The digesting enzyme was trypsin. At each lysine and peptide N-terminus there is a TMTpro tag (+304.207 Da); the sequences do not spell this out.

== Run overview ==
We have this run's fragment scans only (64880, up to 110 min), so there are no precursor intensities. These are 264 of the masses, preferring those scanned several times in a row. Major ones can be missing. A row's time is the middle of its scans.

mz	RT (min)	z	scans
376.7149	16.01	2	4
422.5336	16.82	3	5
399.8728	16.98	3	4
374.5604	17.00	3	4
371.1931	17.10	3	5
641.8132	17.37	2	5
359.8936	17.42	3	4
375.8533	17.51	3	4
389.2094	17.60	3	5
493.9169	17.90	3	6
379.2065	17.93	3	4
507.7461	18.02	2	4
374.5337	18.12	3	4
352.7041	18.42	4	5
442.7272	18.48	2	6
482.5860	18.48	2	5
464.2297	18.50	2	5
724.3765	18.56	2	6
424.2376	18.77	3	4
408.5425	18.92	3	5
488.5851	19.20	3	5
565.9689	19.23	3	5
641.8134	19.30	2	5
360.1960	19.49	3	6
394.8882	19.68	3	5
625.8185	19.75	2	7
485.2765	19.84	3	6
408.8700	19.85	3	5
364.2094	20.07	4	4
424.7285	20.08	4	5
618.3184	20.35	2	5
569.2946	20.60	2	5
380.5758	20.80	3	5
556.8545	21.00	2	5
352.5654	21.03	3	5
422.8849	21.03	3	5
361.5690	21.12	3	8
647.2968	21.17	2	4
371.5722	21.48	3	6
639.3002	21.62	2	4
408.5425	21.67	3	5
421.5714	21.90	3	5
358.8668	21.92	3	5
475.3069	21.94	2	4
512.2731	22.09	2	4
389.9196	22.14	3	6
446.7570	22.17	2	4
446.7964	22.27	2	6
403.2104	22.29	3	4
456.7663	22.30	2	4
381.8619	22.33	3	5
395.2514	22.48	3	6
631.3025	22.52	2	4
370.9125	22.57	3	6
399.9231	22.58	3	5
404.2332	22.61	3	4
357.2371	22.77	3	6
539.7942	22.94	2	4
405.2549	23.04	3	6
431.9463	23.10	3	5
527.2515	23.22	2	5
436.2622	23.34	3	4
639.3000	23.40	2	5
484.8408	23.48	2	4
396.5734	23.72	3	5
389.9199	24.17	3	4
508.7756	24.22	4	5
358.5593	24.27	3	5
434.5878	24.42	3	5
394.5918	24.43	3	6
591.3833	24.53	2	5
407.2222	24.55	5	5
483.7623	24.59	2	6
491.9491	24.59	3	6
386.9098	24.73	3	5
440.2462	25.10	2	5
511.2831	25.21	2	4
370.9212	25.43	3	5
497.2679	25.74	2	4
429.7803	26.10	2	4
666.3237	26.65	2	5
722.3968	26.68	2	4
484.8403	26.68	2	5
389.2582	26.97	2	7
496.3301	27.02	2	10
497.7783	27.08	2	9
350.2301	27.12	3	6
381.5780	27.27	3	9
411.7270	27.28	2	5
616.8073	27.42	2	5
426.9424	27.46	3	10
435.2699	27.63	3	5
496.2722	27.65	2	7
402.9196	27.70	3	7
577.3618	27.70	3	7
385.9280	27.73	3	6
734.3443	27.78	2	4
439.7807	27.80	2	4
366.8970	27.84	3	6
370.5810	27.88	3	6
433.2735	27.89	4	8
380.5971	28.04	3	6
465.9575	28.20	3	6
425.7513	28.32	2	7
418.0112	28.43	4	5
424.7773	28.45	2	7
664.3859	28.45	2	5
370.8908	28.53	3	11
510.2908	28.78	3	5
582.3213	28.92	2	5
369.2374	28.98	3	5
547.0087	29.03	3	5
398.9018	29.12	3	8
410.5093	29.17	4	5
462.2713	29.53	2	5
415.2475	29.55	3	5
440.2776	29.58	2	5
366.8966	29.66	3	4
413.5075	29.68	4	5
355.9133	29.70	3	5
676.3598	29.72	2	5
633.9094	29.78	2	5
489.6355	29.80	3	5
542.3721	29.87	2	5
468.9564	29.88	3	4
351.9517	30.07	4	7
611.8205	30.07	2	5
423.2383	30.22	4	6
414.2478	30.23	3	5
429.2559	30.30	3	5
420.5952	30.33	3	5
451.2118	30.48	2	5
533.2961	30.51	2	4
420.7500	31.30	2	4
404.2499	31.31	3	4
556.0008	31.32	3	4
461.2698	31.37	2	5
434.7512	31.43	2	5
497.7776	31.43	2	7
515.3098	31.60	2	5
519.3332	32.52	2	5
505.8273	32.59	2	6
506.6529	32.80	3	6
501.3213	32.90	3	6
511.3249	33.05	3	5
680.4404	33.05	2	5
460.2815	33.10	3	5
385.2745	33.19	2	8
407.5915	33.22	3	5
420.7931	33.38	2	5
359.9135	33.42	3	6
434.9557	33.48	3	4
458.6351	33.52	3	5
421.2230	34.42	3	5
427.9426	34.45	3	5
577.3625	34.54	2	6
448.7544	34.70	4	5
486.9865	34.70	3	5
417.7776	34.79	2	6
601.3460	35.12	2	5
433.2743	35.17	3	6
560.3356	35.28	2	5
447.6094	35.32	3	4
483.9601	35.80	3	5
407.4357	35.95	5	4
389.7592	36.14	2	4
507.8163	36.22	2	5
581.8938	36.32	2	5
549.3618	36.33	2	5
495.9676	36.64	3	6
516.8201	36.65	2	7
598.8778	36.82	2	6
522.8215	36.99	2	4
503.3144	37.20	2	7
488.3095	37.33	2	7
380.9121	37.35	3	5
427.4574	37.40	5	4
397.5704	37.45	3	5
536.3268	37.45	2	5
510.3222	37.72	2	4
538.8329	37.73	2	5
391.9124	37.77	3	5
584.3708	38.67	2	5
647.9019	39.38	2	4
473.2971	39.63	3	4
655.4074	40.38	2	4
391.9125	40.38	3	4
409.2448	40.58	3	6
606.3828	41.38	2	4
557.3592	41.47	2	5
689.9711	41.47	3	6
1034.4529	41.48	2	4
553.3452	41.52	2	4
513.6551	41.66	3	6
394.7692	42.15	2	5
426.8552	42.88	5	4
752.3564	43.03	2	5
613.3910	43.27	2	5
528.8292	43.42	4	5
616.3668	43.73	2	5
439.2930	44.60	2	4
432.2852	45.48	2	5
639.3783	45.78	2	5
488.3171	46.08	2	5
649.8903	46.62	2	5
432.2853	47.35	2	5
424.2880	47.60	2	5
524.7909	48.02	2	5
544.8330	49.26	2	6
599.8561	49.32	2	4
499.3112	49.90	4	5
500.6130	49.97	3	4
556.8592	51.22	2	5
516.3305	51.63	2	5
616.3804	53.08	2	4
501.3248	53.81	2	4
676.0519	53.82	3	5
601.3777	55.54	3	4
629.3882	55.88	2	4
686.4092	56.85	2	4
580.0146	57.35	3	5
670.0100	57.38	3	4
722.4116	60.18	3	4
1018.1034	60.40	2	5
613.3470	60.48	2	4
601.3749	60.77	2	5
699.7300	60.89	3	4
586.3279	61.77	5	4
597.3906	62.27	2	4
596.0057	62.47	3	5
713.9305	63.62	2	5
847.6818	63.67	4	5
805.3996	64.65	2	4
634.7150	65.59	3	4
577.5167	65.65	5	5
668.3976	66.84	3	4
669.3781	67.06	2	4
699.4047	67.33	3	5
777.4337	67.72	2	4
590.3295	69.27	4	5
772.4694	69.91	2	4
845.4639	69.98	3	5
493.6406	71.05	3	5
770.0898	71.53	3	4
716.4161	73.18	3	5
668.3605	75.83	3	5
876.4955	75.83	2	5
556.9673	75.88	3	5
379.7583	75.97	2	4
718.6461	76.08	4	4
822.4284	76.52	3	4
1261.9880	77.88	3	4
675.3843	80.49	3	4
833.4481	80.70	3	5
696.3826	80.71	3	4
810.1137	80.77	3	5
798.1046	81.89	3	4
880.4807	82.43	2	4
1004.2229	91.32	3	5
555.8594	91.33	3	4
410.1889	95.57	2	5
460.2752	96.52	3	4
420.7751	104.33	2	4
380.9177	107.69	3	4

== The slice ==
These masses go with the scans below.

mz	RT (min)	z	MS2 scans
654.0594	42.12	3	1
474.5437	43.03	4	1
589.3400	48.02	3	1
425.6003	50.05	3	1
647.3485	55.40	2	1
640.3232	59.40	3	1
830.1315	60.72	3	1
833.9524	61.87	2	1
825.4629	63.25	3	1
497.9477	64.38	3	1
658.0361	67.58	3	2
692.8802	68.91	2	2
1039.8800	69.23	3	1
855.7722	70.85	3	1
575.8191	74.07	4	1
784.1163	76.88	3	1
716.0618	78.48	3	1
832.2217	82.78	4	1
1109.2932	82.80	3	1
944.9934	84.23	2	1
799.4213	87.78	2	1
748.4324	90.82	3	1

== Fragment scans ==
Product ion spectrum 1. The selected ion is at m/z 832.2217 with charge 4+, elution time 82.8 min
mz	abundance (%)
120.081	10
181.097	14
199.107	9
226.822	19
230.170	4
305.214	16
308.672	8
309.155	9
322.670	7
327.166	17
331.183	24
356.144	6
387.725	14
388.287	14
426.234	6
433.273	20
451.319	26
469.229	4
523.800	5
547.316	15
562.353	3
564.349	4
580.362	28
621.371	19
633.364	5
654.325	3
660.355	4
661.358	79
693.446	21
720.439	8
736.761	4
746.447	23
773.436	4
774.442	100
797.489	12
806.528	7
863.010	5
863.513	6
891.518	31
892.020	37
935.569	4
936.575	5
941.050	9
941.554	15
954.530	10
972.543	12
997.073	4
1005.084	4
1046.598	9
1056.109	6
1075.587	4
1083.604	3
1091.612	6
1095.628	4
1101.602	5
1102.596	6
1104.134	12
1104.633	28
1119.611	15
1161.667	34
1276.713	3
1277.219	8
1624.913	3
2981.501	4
Interpreted peaks: y1 +K at 451.319, y2 +E at 580.362, y3 +L at 693.446, y4 +I at 806.528, y5 +E at 935.569, y7 +PE at 1161.667, y8(2+) +K at 797.489, y9(2+) +M at 863.010, y10(2+) +G at 891.518, y11(2+) +V at 941.050, y12(2+) +Q at 1005.084, y14(2+) +PT at 1104.134, y17(2+) +PTF at 1276.713, b1 +Q at 433.273, b2 +N at 547.316, b3 +N at 661.358, b4 +I at 774.442, b6 +PT at 972.543, b7 +F at 1119.611, y2-18 at 562.353, y6-18 at 1046.598, y6-18(2+) at 523.800, y14-17(2+) at 1095.628, b6-18 at 954.530, b7-18 at 1101.602, a3 at 633.364, a4 at 746.447, a7 at 1091.612, internal PT-18 at 181.097, internal PT at 199.107, internal PTQ-18 at 309.155, internal PTQ at 327.166, internal PEE at 356.144, internal NIPT at 426.234, internal PEEI at 469.229, internal MK at 564.349, internal GMK at 621.371, internal VGMK at 720.439, Imm-F at 120.081, intact tag at 305.214, y9(2+)+i at 863.513, y10(2+)+i at 892.020, y11(2+)+i at 941.554, b7-18+i at 1102.596, y14(2+)+i at 1104.633, y17(2+)+i at 1277.219
Possible sequences: {"QNNIPTFPTQVGMKPEEILEK": "very strong"}

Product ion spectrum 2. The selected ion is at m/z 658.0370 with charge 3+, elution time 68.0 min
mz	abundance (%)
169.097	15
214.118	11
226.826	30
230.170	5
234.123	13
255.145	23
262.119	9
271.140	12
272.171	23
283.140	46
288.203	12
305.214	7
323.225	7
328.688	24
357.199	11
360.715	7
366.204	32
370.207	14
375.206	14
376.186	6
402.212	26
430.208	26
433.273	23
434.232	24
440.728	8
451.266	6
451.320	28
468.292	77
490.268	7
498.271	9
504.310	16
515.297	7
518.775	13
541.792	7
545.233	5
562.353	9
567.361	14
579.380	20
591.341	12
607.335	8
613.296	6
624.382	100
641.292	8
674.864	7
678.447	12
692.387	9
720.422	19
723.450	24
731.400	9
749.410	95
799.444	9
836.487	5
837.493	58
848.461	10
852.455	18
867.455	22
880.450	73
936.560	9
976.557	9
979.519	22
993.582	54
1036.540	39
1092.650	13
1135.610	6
Interpreted peaks: y2 +PR at 272.171, y4 +PV at 468.292, y5 +V at 567.361, y6 +G at 624.382, y7 +V at 723.450, y8 +N at 837.493, y9 +V at 936.560, y10 +G at 993.582, y11 +V at 1092.650, y15(3+) at 490.268, b1 +Q at 433.273, b2 +A at 504.310, b3 +S at 591.341, b4 +T at 692.387, b5 +G at 749.410, b6 +M at 880.450, b7 +V at 979.519, b8 +G at 1036.540, b9 +V at 1135.610, y2-17 at 255.145, y4-17 at 451.266, y10-17 at 976.557, b5-18 at 731.400, a6 at 852.455, internal VN at 214.118, internal GVN at 271.140, internal VGVN at 370.207, intact tag at 305.214
Possible sequences: {"QASTGMVGVNVGVPVPR": "very strong"}

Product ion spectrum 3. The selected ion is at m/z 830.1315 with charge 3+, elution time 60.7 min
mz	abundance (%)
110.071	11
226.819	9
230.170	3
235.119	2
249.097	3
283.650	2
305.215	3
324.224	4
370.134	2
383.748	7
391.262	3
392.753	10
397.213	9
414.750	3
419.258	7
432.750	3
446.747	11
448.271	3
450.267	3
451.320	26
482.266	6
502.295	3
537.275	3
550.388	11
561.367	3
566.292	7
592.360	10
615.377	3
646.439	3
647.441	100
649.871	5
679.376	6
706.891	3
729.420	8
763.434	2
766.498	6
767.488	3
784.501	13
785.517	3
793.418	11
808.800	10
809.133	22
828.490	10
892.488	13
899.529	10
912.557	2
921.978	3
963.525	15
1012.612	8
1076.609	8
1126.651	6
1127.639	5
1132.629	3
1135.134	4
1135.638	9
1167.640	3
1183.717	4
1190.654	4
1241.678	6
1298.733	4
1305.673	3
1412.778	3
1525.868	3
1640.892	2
Interpreted peaks: y1 +K at 451.320, y2 +V at 550.388, y3 +P at 647.441, y3(2+) at 324.224, y4 +H at 784.501, y4(2+) at 392.753, y5 +Q at 912.557, y8 +GTL at 1183.717, y8(2+) at 592.360, y9 +N[Deamidated] at 1298.733, y9(2+) at 649.871, y10 +N at 1412.778, y10(2+) at 706.891, y11 +L at 1525.868, y11(2+) at 763.434, b1 +N at 419.258, b2 +M[Oxidation] at 566.292, b3 +I at 679.376, b4 +N at 793.418, b5 +V at 892.488, b6 +A at 963.525, b7 +L at 1076.609, b8 +N at 1190.654, b9 +N[Deamidated] at 1305.673, y5-17(2+) at 448.271, b2-64 at 502.295, b3-64 at 615.377, b4-64 at 729.420, b5-64 at 828.490, b6-64 at 899.529, b7-64 at 1012.612, b8-64 at 1126.651, b9-64 at 1241.678, b13-64 at 1640.892, a1 at 391.262, prec-64(3+) at 808.800, internal HP at 235.119, Imm-H at 110.071, intact tag at 305.215, prec-64(3+)+i at 809.133
Possible sequences: {"NM[Oxidation]INVALNN[Deamidated]GTLQHPVK": "very strong"}

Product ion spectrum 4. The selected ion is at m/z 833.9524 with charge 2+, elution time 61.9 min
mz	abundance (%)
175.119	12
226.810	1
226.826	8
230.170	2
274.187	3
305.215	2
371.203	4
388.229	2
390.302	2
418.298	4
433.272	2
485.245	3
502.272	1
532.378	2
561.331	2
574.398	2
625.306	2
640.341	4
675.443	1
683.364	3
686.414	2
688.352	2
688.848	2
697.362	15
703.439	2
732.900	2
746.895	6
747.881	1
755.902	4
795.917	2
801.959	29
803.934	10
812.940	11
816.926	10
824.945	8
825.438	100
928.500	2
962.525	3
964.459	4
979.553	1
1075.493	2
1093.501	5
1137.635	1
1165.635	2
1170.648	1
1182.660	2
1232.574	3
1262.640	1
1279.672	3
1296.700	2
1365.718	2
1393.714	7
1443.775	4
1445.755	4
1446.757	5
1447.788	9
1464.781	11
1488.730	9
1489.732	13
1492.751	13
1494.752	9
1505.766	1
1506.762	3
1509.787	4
Interpreted peaks: y1 +R at 175.119, y2 +V at 274.187, y3 +N at 388.229, y4 +N at 502.272, y5 +W at 688.352, y7 +EF at 964.459, y8 +E at 1093.501, y9(2+) +R at 625.306, b1 +I at 418.298, b2 +R at 574.398, b3 +E at 703.439, b5 +EF at 979.553, b6 +W at 1165.635, b7 +N at 1279.672, b7(2+) at 640.341, b8 +N at 1393.714, b8(2+) at 697.362, b9(2+) +V at 746.895, y3-17 at 371.203, y4-17 at 485.245, y8-18 at 1075.493, y9-17 at 1232.574, b3-17 at 686.414, b5-17 at 962.525, b7-17 at 1262.640, b8-17(2+) at 688.848, a1 at 390.302, a3 at 675.443, a6 at 1137.635, a8 at 1365.718, prec-18(2+) at 824.945, prec-17(2+) at 825.438, intact tag at 305.215
Possible sequences: {"IREEFWNNVR": "very strong"}

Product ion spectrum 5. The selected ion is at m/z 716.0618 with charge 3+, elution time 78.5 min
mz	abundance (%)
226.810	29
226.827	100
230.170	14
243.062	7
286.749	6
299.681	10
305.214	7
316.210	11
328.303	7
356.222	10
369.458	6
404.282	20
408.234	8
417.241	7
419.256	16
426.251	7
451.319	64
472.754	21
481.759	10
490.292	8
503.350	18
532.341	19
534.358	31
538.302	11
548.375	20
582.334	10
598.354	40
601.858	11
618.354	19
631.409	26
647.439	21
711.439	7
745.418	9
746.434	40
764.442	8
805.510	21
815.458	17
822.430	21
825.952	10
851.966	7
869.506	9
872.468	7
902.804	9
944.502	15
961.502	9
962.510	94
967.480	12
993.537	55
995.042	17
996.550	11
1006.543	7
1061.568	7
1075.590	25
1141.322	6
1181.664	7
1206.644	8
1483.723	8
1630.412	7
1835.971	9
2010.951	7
Interpreted peaks: y1 +K at 451.319, y2 +M[Oxidation] at 598.354, y2(2+) at 299.681, y3 +L at 711.439, y3(2+) at 356.222, y5 +GT at 869.506, b1 +N at 419.256, b2 +L at 532.341, b3 +V at 631.409, b4 +D at 746.434, b6 +SE at 962.510, b7 +I at 1075.590, b8 +M at 1206.644, y2-64 at 534.358, y3-64 at 647.439, y5-64 at 805.510, y5-18(2+) at 426.251, b5-18 at 815.458, b6-18 at 944.502, intact tag at 305.214
Possible sequences: {"NLVDSEIMAGTLM[Oxidation]K": "very strong"}

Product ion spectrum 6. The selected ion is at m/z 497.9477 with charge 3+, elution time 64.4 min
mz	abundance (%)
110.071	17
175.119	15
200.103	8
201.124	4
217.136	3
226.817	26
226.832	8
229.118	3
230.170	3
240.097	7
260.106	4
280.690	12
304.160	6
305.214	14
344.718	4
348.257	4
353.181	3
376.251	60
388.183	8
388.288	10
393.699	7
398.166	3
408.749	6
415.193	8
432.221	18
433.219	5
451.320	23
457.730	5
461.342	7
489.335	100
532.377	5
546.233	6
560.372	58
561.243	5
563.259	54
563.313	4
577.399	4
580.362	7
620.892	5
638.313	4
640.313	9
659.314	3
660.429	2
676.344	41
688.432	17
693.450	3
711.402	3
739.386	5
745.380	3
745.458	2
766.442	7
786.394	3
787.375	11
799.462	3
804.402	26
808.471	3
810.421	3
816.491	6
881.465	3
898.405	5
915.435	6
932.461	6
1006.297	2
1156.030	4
Interpreted peaks: y1 +R at 175.119, y2 +E at 304.160, y3 +Q at 432.221, y4 +M at 563.259, y5 +L at 676.344, y6 +Q at 804.402, y7 +Q at 932.461, b1 +A at 376.251, b2 +L at 489.335, b3 +A at 560.372, b4 +Q at 688.432, b5 +Q at 816.491, y3-17 at 415.193, y4-17 at 546.233, y5-17 at 659.314, y6-18 at 786.394, y6-17 at 787.375, y6-18(2+) at 393.699, y7-17 at 915.435, y7-18(2+) at 457.730, b5-17 at 799.462, a1 at 348.257, a2 at 461.342, a3 at 532.377, internal AQ at 200.103, internal MQ at 260.106, intact tag at 305.214
Possible sequences: {"ALAQQLMQER": "very strong"}

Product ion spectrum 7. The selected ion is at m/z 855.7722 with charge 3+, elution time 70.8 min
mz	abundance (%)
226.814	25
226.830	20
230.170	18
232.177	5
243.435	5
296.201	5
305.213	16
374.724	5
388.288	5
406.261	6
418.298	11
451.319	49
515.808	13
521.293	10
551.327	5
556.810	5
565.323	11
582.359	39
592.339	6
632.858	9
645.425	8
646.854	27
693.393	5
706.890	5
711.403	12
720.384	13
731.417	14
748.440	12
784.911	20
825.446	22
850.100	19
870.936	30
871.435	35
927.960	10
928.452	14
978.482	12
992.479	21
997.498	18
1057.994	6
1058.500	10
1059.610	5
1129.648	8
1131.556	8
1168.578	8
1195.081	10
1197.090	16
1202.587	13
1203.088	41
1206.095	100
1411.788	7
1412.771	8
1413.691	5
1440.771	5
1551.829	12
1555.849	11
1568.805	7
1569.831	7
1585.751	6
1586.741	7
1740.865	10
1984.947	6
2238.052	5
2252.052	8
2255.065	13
Interpreted peaks: y1 +K at 451.319, y2 +M at 582.359, y3 +E at 711.403, y4 +N at 825.446, y6 +GD at 997.498, b1 +T at 406.261, b2 +W at 592.339, b3 +R at 748.440, b3(2+) at 374.724, b7 at 1129.648, b7(2+) at 565.323, b8(2+) +Y at 646.854, b9(2+) +F at 720.384, b10 +E at 1568.805, b10(2+) at 784.911, b12 +GD at 1740.865, b12(2+) at 870.936, b13(2+) +N at 927.960, b14(2+) +E at 992.479, b15(2+) +M at 1057.994, y3-18 at 693.393, y14-18(2+) at 978.482, b3-17 at 731.417, b6-17(2+) at 521.293, b7-17(2+) at 556.810, prec-17(3+) at 850.100, intact tag at 305.213, b12(2+)+i at 871.435, b15(2+)+i at 1058.500
Possible sequences: {"TWRPNVAYFEGDNEMK": "very strong"}

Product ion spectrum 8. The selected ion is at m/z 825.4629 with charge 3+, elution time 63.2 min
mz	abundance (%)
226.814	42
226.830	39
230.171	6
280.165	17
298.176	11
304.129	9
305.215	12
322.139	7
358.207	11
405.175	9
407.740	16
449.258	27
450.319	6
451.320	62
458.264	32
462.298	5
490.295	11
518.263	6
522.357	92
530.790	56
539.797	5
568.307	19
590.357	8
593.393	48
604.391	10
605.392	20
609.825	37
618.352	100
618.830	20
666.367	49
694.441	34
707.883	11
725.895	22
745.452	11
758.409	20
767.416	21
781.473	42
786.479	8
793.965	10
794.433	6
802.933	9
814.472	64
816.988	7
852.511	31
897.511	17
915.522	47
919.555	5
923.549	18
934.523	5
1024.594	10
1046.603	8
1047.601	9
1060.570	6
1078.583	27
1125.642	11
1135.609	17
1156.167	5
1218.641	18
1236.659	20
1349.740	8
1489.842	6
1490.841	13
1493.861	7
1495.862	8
Interpreted peaks: y1 +K at 451.320, y2 +A at 522.357, y3 +A at 593.393, y4 +T at 694.441, y5 +S at 781.473, y6 +A at 852.511, y7 +A at 923.549, y8 +T at 1024.594, y9 +T at 1125.642, b2 +GQ at 490.295, b3 +Q at 618.352, b5 +PV at 814.472, b6 +T at 915.522, b7 +Y at 1078.583, b8 +G at 1135.609, b9 +T at 1236.659, b10 +L at 1349.740, b6-18 at 897.511, b7-18 at 1060.570, b9-18 at 1218.641, a2 at 462.298, a3 at 590.357, a5 at 786.479, internal PVT-18 at 280.165, internal PVT at 298.176, internal TYG-18 at 304.129, internal TYG at 322.139, internal PVTYG at 518.263, intact tag at 305.215
Possible sequences: {"GQQPVTYGTLTTAASTAAK": "very strong"}

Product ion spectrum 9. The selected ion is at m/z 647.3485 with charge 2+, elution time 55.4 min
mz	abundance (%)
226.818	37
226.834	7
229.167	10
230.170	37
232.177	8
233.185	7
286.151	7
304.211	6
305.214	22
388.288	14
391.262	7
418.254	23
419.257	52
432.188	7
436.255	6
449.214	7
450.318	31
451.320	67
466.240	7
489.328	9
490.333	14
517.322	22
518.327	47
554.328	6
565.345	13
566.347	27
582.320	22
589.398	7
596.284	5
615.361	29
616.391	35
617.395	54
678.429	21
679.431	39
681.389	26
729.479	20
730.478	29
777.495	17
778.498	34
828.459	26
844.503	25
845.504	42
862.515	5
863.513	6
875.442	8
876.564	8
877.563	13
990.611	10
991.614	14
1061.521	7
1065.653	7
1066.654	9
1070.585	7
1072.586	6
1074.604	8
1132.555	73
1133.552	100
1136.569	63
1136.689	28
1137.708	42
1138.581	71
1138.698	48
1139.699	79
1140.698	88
Interpreted peaks: y3 +YQR at 466.240, y6 +YVF at 875.442, b1 +N at 419.257, b2 +Y at 582.320, b3 +V at 681.389, b4 +F at 828.459, y2-17 at 286.151, y3-17 at 449.214, y4-17 at 596.284, a1 at 391.262, a2 at 554.328, intact tag at 305.214
Possible sequences: {"NYVFYQR": "strong"}

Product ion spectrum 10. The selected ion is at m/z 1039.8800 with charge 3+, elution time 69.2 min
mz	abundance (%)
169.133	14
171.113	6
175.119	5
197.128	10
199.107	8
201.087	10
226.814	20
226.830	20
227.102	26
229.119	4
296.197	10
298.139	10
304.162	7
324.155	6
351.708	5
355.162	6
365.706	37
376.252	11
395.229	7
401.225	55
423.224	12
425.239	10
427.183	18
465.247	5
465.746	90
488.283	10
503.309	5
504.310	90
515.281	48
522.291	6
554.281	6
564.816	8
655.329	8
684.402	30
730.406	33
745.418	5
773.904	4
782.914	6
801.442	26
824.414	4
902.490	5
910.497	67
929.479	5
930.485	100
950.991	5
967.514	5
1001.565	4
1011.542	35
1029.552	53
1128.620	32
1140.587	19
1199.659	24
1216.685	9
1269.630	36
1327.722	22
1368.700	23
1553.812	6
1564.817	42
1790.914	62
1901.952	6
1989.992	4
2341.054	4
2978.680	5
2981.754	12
Interpreted peaks: y1 +R at 175.119, y2 +E at 304.162, y4 +AI at 488.283, y6 +PV at 684.402, y8 +PE at 910.497, y9 +T at 1011.542, y10 +E at 1140.587, y11 +E at 1269.630, y12 +V at 1368.700, y14 +PV at 1564.817, y14(2+) at 782.914, y16 +PE at 1790.914, b1 +A at 376.252, b2 +Q at 504.310, b4 +PE at 730.406, b5 +A at 801.442, b6 +E at 930.485, b7 +V at 1029.552, b8 +V at 1128.620, b9 +A at 1199.659, b10 +Q at 1327.722, b12 +PE at 1553.812, y14-18(2+) at 773.904, y17-17 at 1901.952, y17-18(2+) at 950.991, a6 at 902.490, internal PV-28 at 169.133, internal VA at 171.113, internal PV at 197.128, internal TP at 199.107, internal EA at 201.087, internal PE at 227.102, internal EV at 229.119, internal PVV at 296.197, internal PEA at 298.139, internal PEP at 324.155, internal QPE at 355.162, internal PEPV at 423.224, internal EPVV at 425.239, internal PEAE at 427.183, internal PEPVV at 522.291, internal PVVEE at 554.281, internal PVVEET at 655.329
Possible sequences: {"AQPEAEVVAQPEPVVEETPEPVAIER": "very strong"}

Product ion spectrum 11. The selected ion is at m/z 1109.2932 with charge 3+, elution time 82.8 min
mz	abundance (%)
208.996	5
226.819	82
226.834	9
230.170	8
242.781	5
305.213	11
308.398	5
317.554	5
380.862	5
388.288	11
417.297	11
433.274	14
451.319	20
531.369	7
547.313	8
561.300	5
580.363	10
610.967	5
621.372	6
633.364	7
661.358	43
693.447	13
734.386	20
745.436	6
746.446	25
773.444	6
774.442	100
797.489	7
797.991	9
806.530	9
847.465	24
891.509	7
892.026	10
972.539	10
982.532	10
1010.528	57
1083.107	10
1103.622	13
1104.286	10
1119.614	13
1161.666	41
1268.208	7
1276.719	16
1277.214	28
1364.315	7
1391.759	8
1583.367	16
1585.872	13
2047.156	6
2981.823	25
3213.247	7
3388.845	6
Same neutral mass as scan 1, in a different charge state and at about the same time. The peaks in common include that scan's b7, y1, y2, y3, y4, y7, y8(2+) and y17(2+).
Interpreted peaks: y1 +K at 451.319, y2 +E at 580.363, y3 +L at 693.447, y4 +I at 806.530, y7 +PEE at 1161.666, y8(2+) +K at 797.489, y17(2+) at 1276.719, b1 +Q at 433.274, b2 +N at 547.313, b3 +N at 661.358, b4 +I at 774.442, b6 +PT at 972.539, b7 +F at 1119.614, b14(2+) at 1083.107, y17-17(2+) at 1268.208, a3 at 633.364, a4 at 746.446, prec-17(3+) at 1103.622, internal GMK at 621.372, intact tag at 305.213, y8(2+)+i at 797.991, y17(2+)+i at 1277.214
Possible sequences: {"QNNIPTFPTQVGMKPEEILEK": "very strong"}

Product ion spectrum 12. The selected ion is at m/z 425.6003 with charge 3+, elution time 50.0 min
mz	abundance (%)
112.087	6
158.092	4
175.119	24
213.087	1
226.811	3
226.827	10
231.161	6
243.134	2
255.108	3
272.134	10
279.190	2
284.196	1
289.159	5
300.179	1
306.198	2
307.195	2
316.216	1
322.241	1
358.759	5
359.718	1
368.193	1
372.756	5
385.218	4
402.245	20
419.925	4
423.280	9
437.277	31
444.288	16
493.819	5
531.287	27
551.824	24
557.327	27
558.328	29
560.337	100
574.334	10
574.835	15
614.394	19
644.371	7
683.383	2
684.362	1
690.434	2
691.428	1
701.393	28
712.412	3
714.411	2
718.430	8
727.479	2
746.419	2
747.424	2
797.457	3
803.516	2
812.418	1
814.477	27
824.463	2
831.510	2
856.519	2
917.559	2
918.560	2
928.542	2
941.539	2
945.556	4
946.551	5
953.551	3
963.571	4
Interpreted peaks: y1 +R at 175.119, y2 +N at 289.159, y3 +I at 402.245, y4 +E at 531.287, y5 +I at 644.371, y6 +G at 701.393, y7 +L at 814.477, b1(2+) +R at 231.161, b3(2+) +LG at 316.216, b4(2+) +I at 372.756, b5(2+) +E at 437.277, b6(2+) +I at 493.819, y1-17 at 158.092, y2-17 at 272.134, y3-17 at 385.218, y6-18 at 683.383, y6-17 at 684.362, y7-17 at 797.457, b2-17(2+) at 279.190, b3-17 at 614.394, b4-17 at 727.479, b5-17 at 856.519, prec-17(3+) at 419.925, internal IE at 243.134, internal LGI at 284.196, Imm-R-17 at 112.087
Possible sequences: {"RLGIEINR": "very strong"}

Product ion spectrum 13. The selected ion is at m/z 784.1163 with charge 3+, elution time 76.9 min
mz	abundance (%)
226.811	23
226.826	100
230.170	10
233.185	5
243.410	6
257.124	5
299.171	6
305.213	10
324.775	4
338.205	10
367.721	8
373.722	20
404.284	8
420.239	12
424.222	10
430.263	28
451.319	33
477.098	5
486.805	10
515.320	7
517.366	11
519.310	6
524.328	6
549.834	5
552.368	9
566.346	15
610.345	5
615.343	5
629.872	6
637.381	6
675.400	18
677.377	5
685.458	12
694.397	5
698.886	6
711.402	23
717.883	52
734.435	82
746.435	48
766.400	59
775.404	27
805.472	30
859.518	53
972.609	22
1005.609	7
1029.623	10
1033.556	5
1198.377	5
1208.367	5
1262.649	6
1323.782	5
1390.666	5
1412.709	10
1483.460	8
Interpreted peaks: y1 +K at 451.319, y2 +D at 566.346, y3 +A at 637.381, y4 +P at 734.435, y4(2+) at 367.721, y5 +A at 805.472, b1 +D at 420.239, b2 +V at 519.310, b4 +GV at 675.400, b5 +A at 746.435, b6 +I at 859.518, b7 +I at 972.609, b8 +G at 1029.623, internal IGQ at 299.171, intact tag at 305.213
Possible sequences: {"DVGVAIIGQTSSLAPADK": "strong"}

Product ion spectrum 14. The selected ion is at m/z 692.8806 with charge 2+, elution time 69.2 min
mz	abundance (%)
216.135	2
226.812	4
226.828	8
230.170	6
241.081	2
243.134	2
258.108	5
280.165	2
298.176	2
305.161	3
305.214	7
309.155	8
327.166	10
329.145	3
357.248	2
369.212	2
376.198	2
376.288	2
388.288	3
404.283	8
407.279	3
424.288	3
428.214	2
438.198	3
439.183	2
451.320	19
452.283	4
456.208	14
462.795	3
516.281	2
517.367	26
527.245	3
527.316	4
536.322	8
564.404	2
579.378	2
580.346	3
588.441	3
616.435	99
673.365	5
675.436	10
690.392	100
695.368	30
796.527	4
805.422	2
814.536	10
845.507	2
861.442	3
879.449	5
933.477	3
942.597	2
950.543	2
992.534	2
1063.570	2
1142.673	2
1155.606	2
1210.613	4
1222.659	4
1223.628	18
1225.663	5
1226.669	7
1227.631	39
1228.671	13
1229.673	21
Interpreted peaks: y6 at 690.392, y7 +D at 805.422, y8 +Q at 933.477, b1 +F at 452.283, b2 +Q at 580.346, b3 +D at 695.368, b5 +PS at 879.449, b6 +L at 992.534, b7 +A at 1063.570, y2-17 at 305.161, y3-17 at 376.198, y6-17 at 673.365, b5-18 at 861.442, a1 at 424.288, internal PSL-18 at 280.165, internal PSL at 298.176, internal PSLA at 369.212, internal PSLAF at 516.281, intact tag at 305.214
Possible sequences: {"FQDPSLAFR": "very strong"}

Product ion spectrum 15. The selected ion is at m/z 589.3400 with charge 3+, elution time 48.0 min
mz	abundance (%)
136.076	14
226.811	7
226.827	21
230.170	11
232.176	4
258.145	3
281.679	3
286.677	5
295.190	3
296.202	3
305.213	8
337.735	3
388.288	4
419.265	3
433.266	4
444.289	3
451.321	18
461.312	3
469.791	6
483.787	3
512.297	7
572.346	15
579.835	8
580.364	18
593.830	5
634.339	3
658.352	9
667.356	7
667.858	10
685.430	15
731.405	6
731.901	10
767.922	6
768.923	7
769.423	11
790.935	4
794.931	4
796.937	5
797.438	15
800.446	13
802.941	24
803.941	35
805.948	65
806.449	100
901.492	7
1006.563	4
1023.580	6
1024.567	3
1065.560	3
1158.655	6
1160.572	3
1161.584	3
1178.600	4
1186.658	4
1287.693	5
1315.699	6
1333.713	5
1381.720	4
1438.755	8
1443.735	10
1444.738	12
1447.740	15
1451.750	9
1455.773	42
Interpreted peaks: -
Possible sequences: unknown

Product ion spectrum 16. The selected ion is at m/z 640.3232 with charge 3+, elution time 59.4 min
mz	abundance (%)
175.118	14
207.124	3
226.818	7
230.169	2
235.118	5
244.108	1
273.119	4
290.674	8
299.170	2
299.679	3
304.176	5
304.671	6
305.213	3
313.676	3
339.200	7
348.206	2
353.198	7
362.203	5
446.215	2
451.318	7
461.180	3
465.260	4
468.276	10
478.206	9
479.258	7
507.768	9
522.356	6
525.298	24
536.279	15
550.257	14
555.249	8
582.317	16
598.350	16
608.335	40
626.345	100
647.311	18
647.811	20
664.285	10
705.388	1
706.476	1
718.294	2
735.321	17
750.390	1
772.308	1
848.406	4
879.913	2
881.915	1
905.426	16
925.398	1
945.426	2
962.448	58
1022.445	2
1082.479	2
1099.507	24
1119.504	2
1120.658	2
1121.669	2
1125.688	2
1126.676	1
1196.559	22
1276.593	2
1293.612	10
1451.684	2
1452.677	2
Interpreted peaks: y1 +R at 175.118, y4 +GMD at 478.206, y5 +W at 664.285, y6 +A at 735.321, y7 +I at 848.406, y8 +G at 905.426, y9 +G at 962.448, y10 +H at 1099.507, y10(2+) at 550.257, y11 +P at 1196.559, y12 +P at 1293.612, y12(2+) at 647.311, y14 +GT at 1451.684, b1 +Y at 468.276, b2 +G at 525.298, b3 +T at 626.345, b6(2+) +PPH at 479.258, b7(2+) +G at 507.768, b8(2+) +G at 536.279, y2-17 at 273.119, y4-17 at 461.180, y6-17 at 718.294, y9-17 at 945.426, y10-17 at 1082.479, y12-17 at 1276.593, b3-18 at 608.335, b4-18 at 705.388, a3 at 598.350, internal PH-28 at 207.124, internal PH at 235.118, internal WG at 244.108, internal GGIA at 299.170, internal PPHGG at 446.215, intact tag at 305.213, y12(2+)+i at 647.811, y14+i at 1452.677
Possible sequences: {"YGTPPHGGIAWGMDR": "very strong"}

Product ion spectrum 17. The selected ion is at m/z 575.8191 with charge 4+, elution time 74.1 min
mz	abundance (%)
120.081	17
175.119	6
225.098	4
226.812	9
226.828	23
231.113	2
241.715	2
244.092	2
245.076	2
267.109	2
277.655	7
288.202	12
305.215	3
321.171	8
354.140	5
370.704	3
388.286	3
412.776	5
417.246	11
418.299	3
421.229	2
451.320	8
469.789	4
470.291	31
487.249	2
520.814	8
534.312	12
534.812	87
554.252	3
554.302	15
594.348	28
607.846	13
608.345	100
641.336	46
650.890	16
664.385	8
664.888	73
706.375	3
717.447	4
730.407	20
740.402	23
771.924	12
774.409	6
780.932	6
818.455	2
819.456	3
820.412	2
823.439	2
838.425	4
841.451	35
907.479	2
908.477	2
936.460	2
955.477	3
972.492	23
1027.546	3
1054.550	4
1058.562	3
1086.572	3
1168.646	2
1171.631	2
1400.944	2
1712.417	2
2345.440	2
Interpreted peaks: y1 +R at 175.119, y2 +L at 288.202, y3 +E at 417.246, y4 +H at 554.302, y4(2+) at 277.655, y5 +S at 641.336, y5(2+) at 321.171, y6 +V at 740.402, y6(2+) at 370.704, y7 +T at 841.451, y7(2+) at 421.229, y8 +M at 972.492, b2(2+) +SK at 412.776, b3(2+) +D at 470.291, b4(2+) +E at 534.812, b5(2+) +F at 608.345, b6(2+) +L at 664.888, b7(2+) +M at 730.407, b8(2+) +T at 780.932, y7-18 at 823.439, b8-18(2+) at 771.924, internal SH at 225.098, internal DE at 245.076, internal HE at 267.109, internal SHE at 354.140, Imm-F at 120.081, intact tag at 305.215
Possible sequences: {"SKDEFLMTVSHELR": "very strong"}

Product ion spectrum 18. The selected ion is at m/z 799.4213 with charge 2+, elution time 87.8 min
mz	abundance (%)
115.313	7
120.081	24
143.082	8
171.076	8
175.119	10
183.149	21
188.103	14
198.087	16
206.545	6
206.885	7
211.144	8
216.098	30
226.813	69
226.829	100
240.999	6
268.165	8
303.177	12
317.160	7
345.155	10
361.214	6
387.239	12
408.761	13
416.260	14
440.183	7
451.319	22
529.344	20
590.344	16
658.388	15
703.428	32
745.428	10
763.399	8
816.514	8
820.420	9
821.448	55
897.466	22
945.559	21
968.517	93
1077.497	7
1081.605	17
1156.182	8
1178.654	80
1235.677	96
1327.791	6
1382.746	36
Interpreted peaks: -
Possible sequences: unknown

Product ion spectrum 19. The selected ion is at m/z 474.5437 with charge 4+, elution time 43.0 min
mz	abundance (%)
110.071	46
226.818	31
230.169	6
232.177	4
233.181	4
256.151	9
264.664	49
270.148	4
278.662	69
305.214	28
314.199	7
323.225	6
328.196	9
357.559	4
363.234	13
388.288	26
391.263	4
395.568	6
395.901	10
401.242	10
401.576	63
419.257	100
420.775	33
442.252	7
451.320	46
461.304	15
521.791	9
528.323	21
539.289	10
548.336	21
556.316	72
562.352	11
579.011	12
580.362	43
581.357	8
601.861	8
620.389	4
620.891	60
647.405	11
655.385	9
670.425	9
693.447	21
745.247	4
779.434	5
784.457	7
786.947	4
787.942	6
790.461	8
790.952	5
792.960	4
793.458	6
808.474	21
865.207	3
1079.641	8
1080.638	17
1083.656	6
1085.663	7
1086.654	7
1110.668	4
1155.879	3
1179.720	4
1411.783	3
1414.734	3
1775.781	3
Interpreted peaks: y1 +K at 451.320, y2 +E at 580.362, y3 +L at 693.447, y4 +D at 808.474, y5(2+) +K at 620.891, y6(2+) +V at 670.425, b1 +N at 419.257, b2 +H at 556.316, b2(2+) at 278.662, b3 +V at 655.385, b3(2+) at 328.196, b4(3+) +K at 363.234, b5(2+) +D at 601.861, b5(3+) at 401.576, y2-18 at 562.352, y4-18 at 790.461, b2-17 at 539.289, b2-17(2+) at 270.148, a1 at 391.263, a2 at 528.323, internal KD at 548.336, internal VKD at 647.405, Imm-H at 110.071, intact tag at 305.214
Possible sequences: {"NHVKDLEK": "very strong"}

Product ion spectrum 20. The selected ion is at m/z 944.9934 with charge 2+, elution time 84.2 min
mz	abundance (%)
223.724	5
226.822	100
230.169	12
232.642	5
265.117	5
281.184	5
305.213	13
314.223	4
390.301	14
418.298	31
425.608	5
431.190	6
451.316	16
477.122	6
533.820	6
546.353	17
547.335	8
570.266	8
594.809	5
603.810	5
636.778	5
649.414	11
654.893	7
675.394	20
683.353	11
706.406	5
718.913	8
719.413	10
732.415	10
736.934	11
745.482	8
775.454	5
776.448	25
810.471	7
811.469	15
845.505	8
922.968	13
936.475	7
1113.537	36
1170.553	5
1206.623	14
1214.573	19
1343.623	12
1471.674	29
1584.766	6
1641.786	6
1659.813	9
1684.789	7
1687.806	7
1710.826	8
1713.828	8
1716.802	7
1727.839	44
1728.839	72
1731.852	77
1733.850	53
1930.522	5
Interpreted peaks: y4 at 570.266, y5 +L at 683.353, y9 at 1113.537, y10 +T at 1214.573, y11 +E at 1343.623, y12 +Q at 1471.674, b1 +L at 418.298, b2 +Q at 546.353, b3 +E at 675.394, b4 +T at 776.448, b8 at 1206.623, a1 at 390.301, prec-17(2+) at 936.475, internal PFGQ[Deamidated] at 431.190, intact tag at 305.213
Possible sequences: {"LQETPFGQ[Deamidated]LTYMR": "strong"}

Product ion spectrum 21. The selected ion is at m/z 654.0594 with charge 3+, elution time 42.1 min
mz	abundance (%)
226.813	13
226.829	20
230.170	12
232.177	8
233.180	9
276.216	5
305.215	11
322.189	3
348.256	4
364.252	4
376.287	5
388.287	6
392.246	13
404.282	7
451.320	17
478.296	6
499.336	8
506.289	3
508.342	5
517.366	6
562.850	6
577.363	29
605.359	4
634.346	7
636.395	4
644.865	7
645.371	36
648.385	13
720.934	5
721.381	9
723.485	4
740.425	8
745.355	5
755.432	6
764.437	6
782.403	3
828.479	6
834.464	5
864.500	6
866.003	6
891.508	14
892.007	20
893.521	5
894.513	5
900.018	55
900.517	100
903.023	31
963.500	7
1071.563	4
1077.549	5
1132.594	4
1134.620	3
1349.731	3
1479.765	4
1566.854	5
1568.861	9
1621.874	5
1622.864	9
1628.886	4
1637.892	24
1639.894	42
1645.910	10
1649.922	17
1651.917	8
Interpreted peaks: y1 +K at 451.320, y3(2+) +NK at 499.336, y7(2+) at 720.934, b1 +S at 392.246, b3 +QN at 634.346, b4 +S at 721.381, b5 +L at 834.464, b6 +E at 963.500, b7 +N at 1077.549, b8(2+) +K at 755.432, a1 at 364.252, prec-17(3+) at 648.385, intact tag at 305.215
Possible sequences: {"SQNSLENKK": "strong"}

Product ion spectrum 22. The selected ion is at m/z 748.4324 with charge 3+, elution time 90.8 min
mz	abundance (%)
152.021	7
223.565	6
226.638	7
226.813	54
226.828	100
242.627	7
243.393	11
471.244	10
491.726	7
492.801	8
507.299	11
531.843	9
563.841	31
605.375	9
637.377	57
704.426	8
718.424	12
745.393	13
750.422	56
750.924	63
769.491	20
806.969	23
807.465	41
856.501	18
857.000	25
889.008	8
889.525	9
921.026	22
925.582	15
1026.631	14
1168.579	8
Interpreted peaks: b3(2+) +M[Oxidation]KE at 507.299, b4(2+) +L at 563.841, b5(2+) +F at 637.377, b7(2+) +PE at 750.422, b8(2+) +I at 806.969, b9(2+) +V at 856.501, b10(2+) +E at 921.026, internal EIVE at 471.244, b7(2+)+i at 750.924, b8(2+)+i at 807.465, b9(2+)+i at 857.000
Possible sequences: {"M[Oxidation]KELFPEIVEVVSV": "very strong"}

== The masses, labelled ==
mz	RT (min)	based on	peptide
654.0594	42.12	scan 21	SQNSLENKK
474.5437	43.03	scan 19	NHVKDLEK
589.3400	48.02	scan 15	no label
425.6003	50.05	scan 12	RLGIEINR
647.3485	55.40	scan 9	NYVFYQR
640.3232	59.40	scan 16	YGTPPHGGIAWGMDR
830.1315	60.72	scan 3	NM[Oxidation]INVALNN[Deamidated]GTLQHPVK
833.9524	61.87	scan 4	IREEFWNNVR
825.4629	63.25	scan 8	GQQPVTYGTLTTAASTAAK
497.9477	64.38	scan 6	ALAQQLMQER
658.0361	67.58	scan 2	QASTGMVGVNVGVPVPR
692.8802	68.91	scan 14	FQDPSLAFR
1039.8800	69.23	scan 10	AQPEAEVVAQPEPVVEETPEPVAIER
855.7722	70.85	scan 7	TWRPNVAYFEGDNEMK
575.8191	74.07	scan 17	SKDEFLMTVSHELR
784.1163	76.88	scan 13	DVGVAIIGQTSSLAPADK
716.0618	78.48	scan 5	NLVDSEIMAGTLM[Oxidation]K
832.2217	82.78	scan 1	QNNIPTFPTQVGMKPEEILEK
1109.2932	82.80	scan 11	QNNIPTFPTQVGMKPEEILEK
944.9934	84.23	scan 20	LQETPFGQ[Deamidated]LTYMR
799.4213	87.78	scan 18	no label
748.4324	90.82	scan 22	M[Oxidation]KELFPEIVEVVSV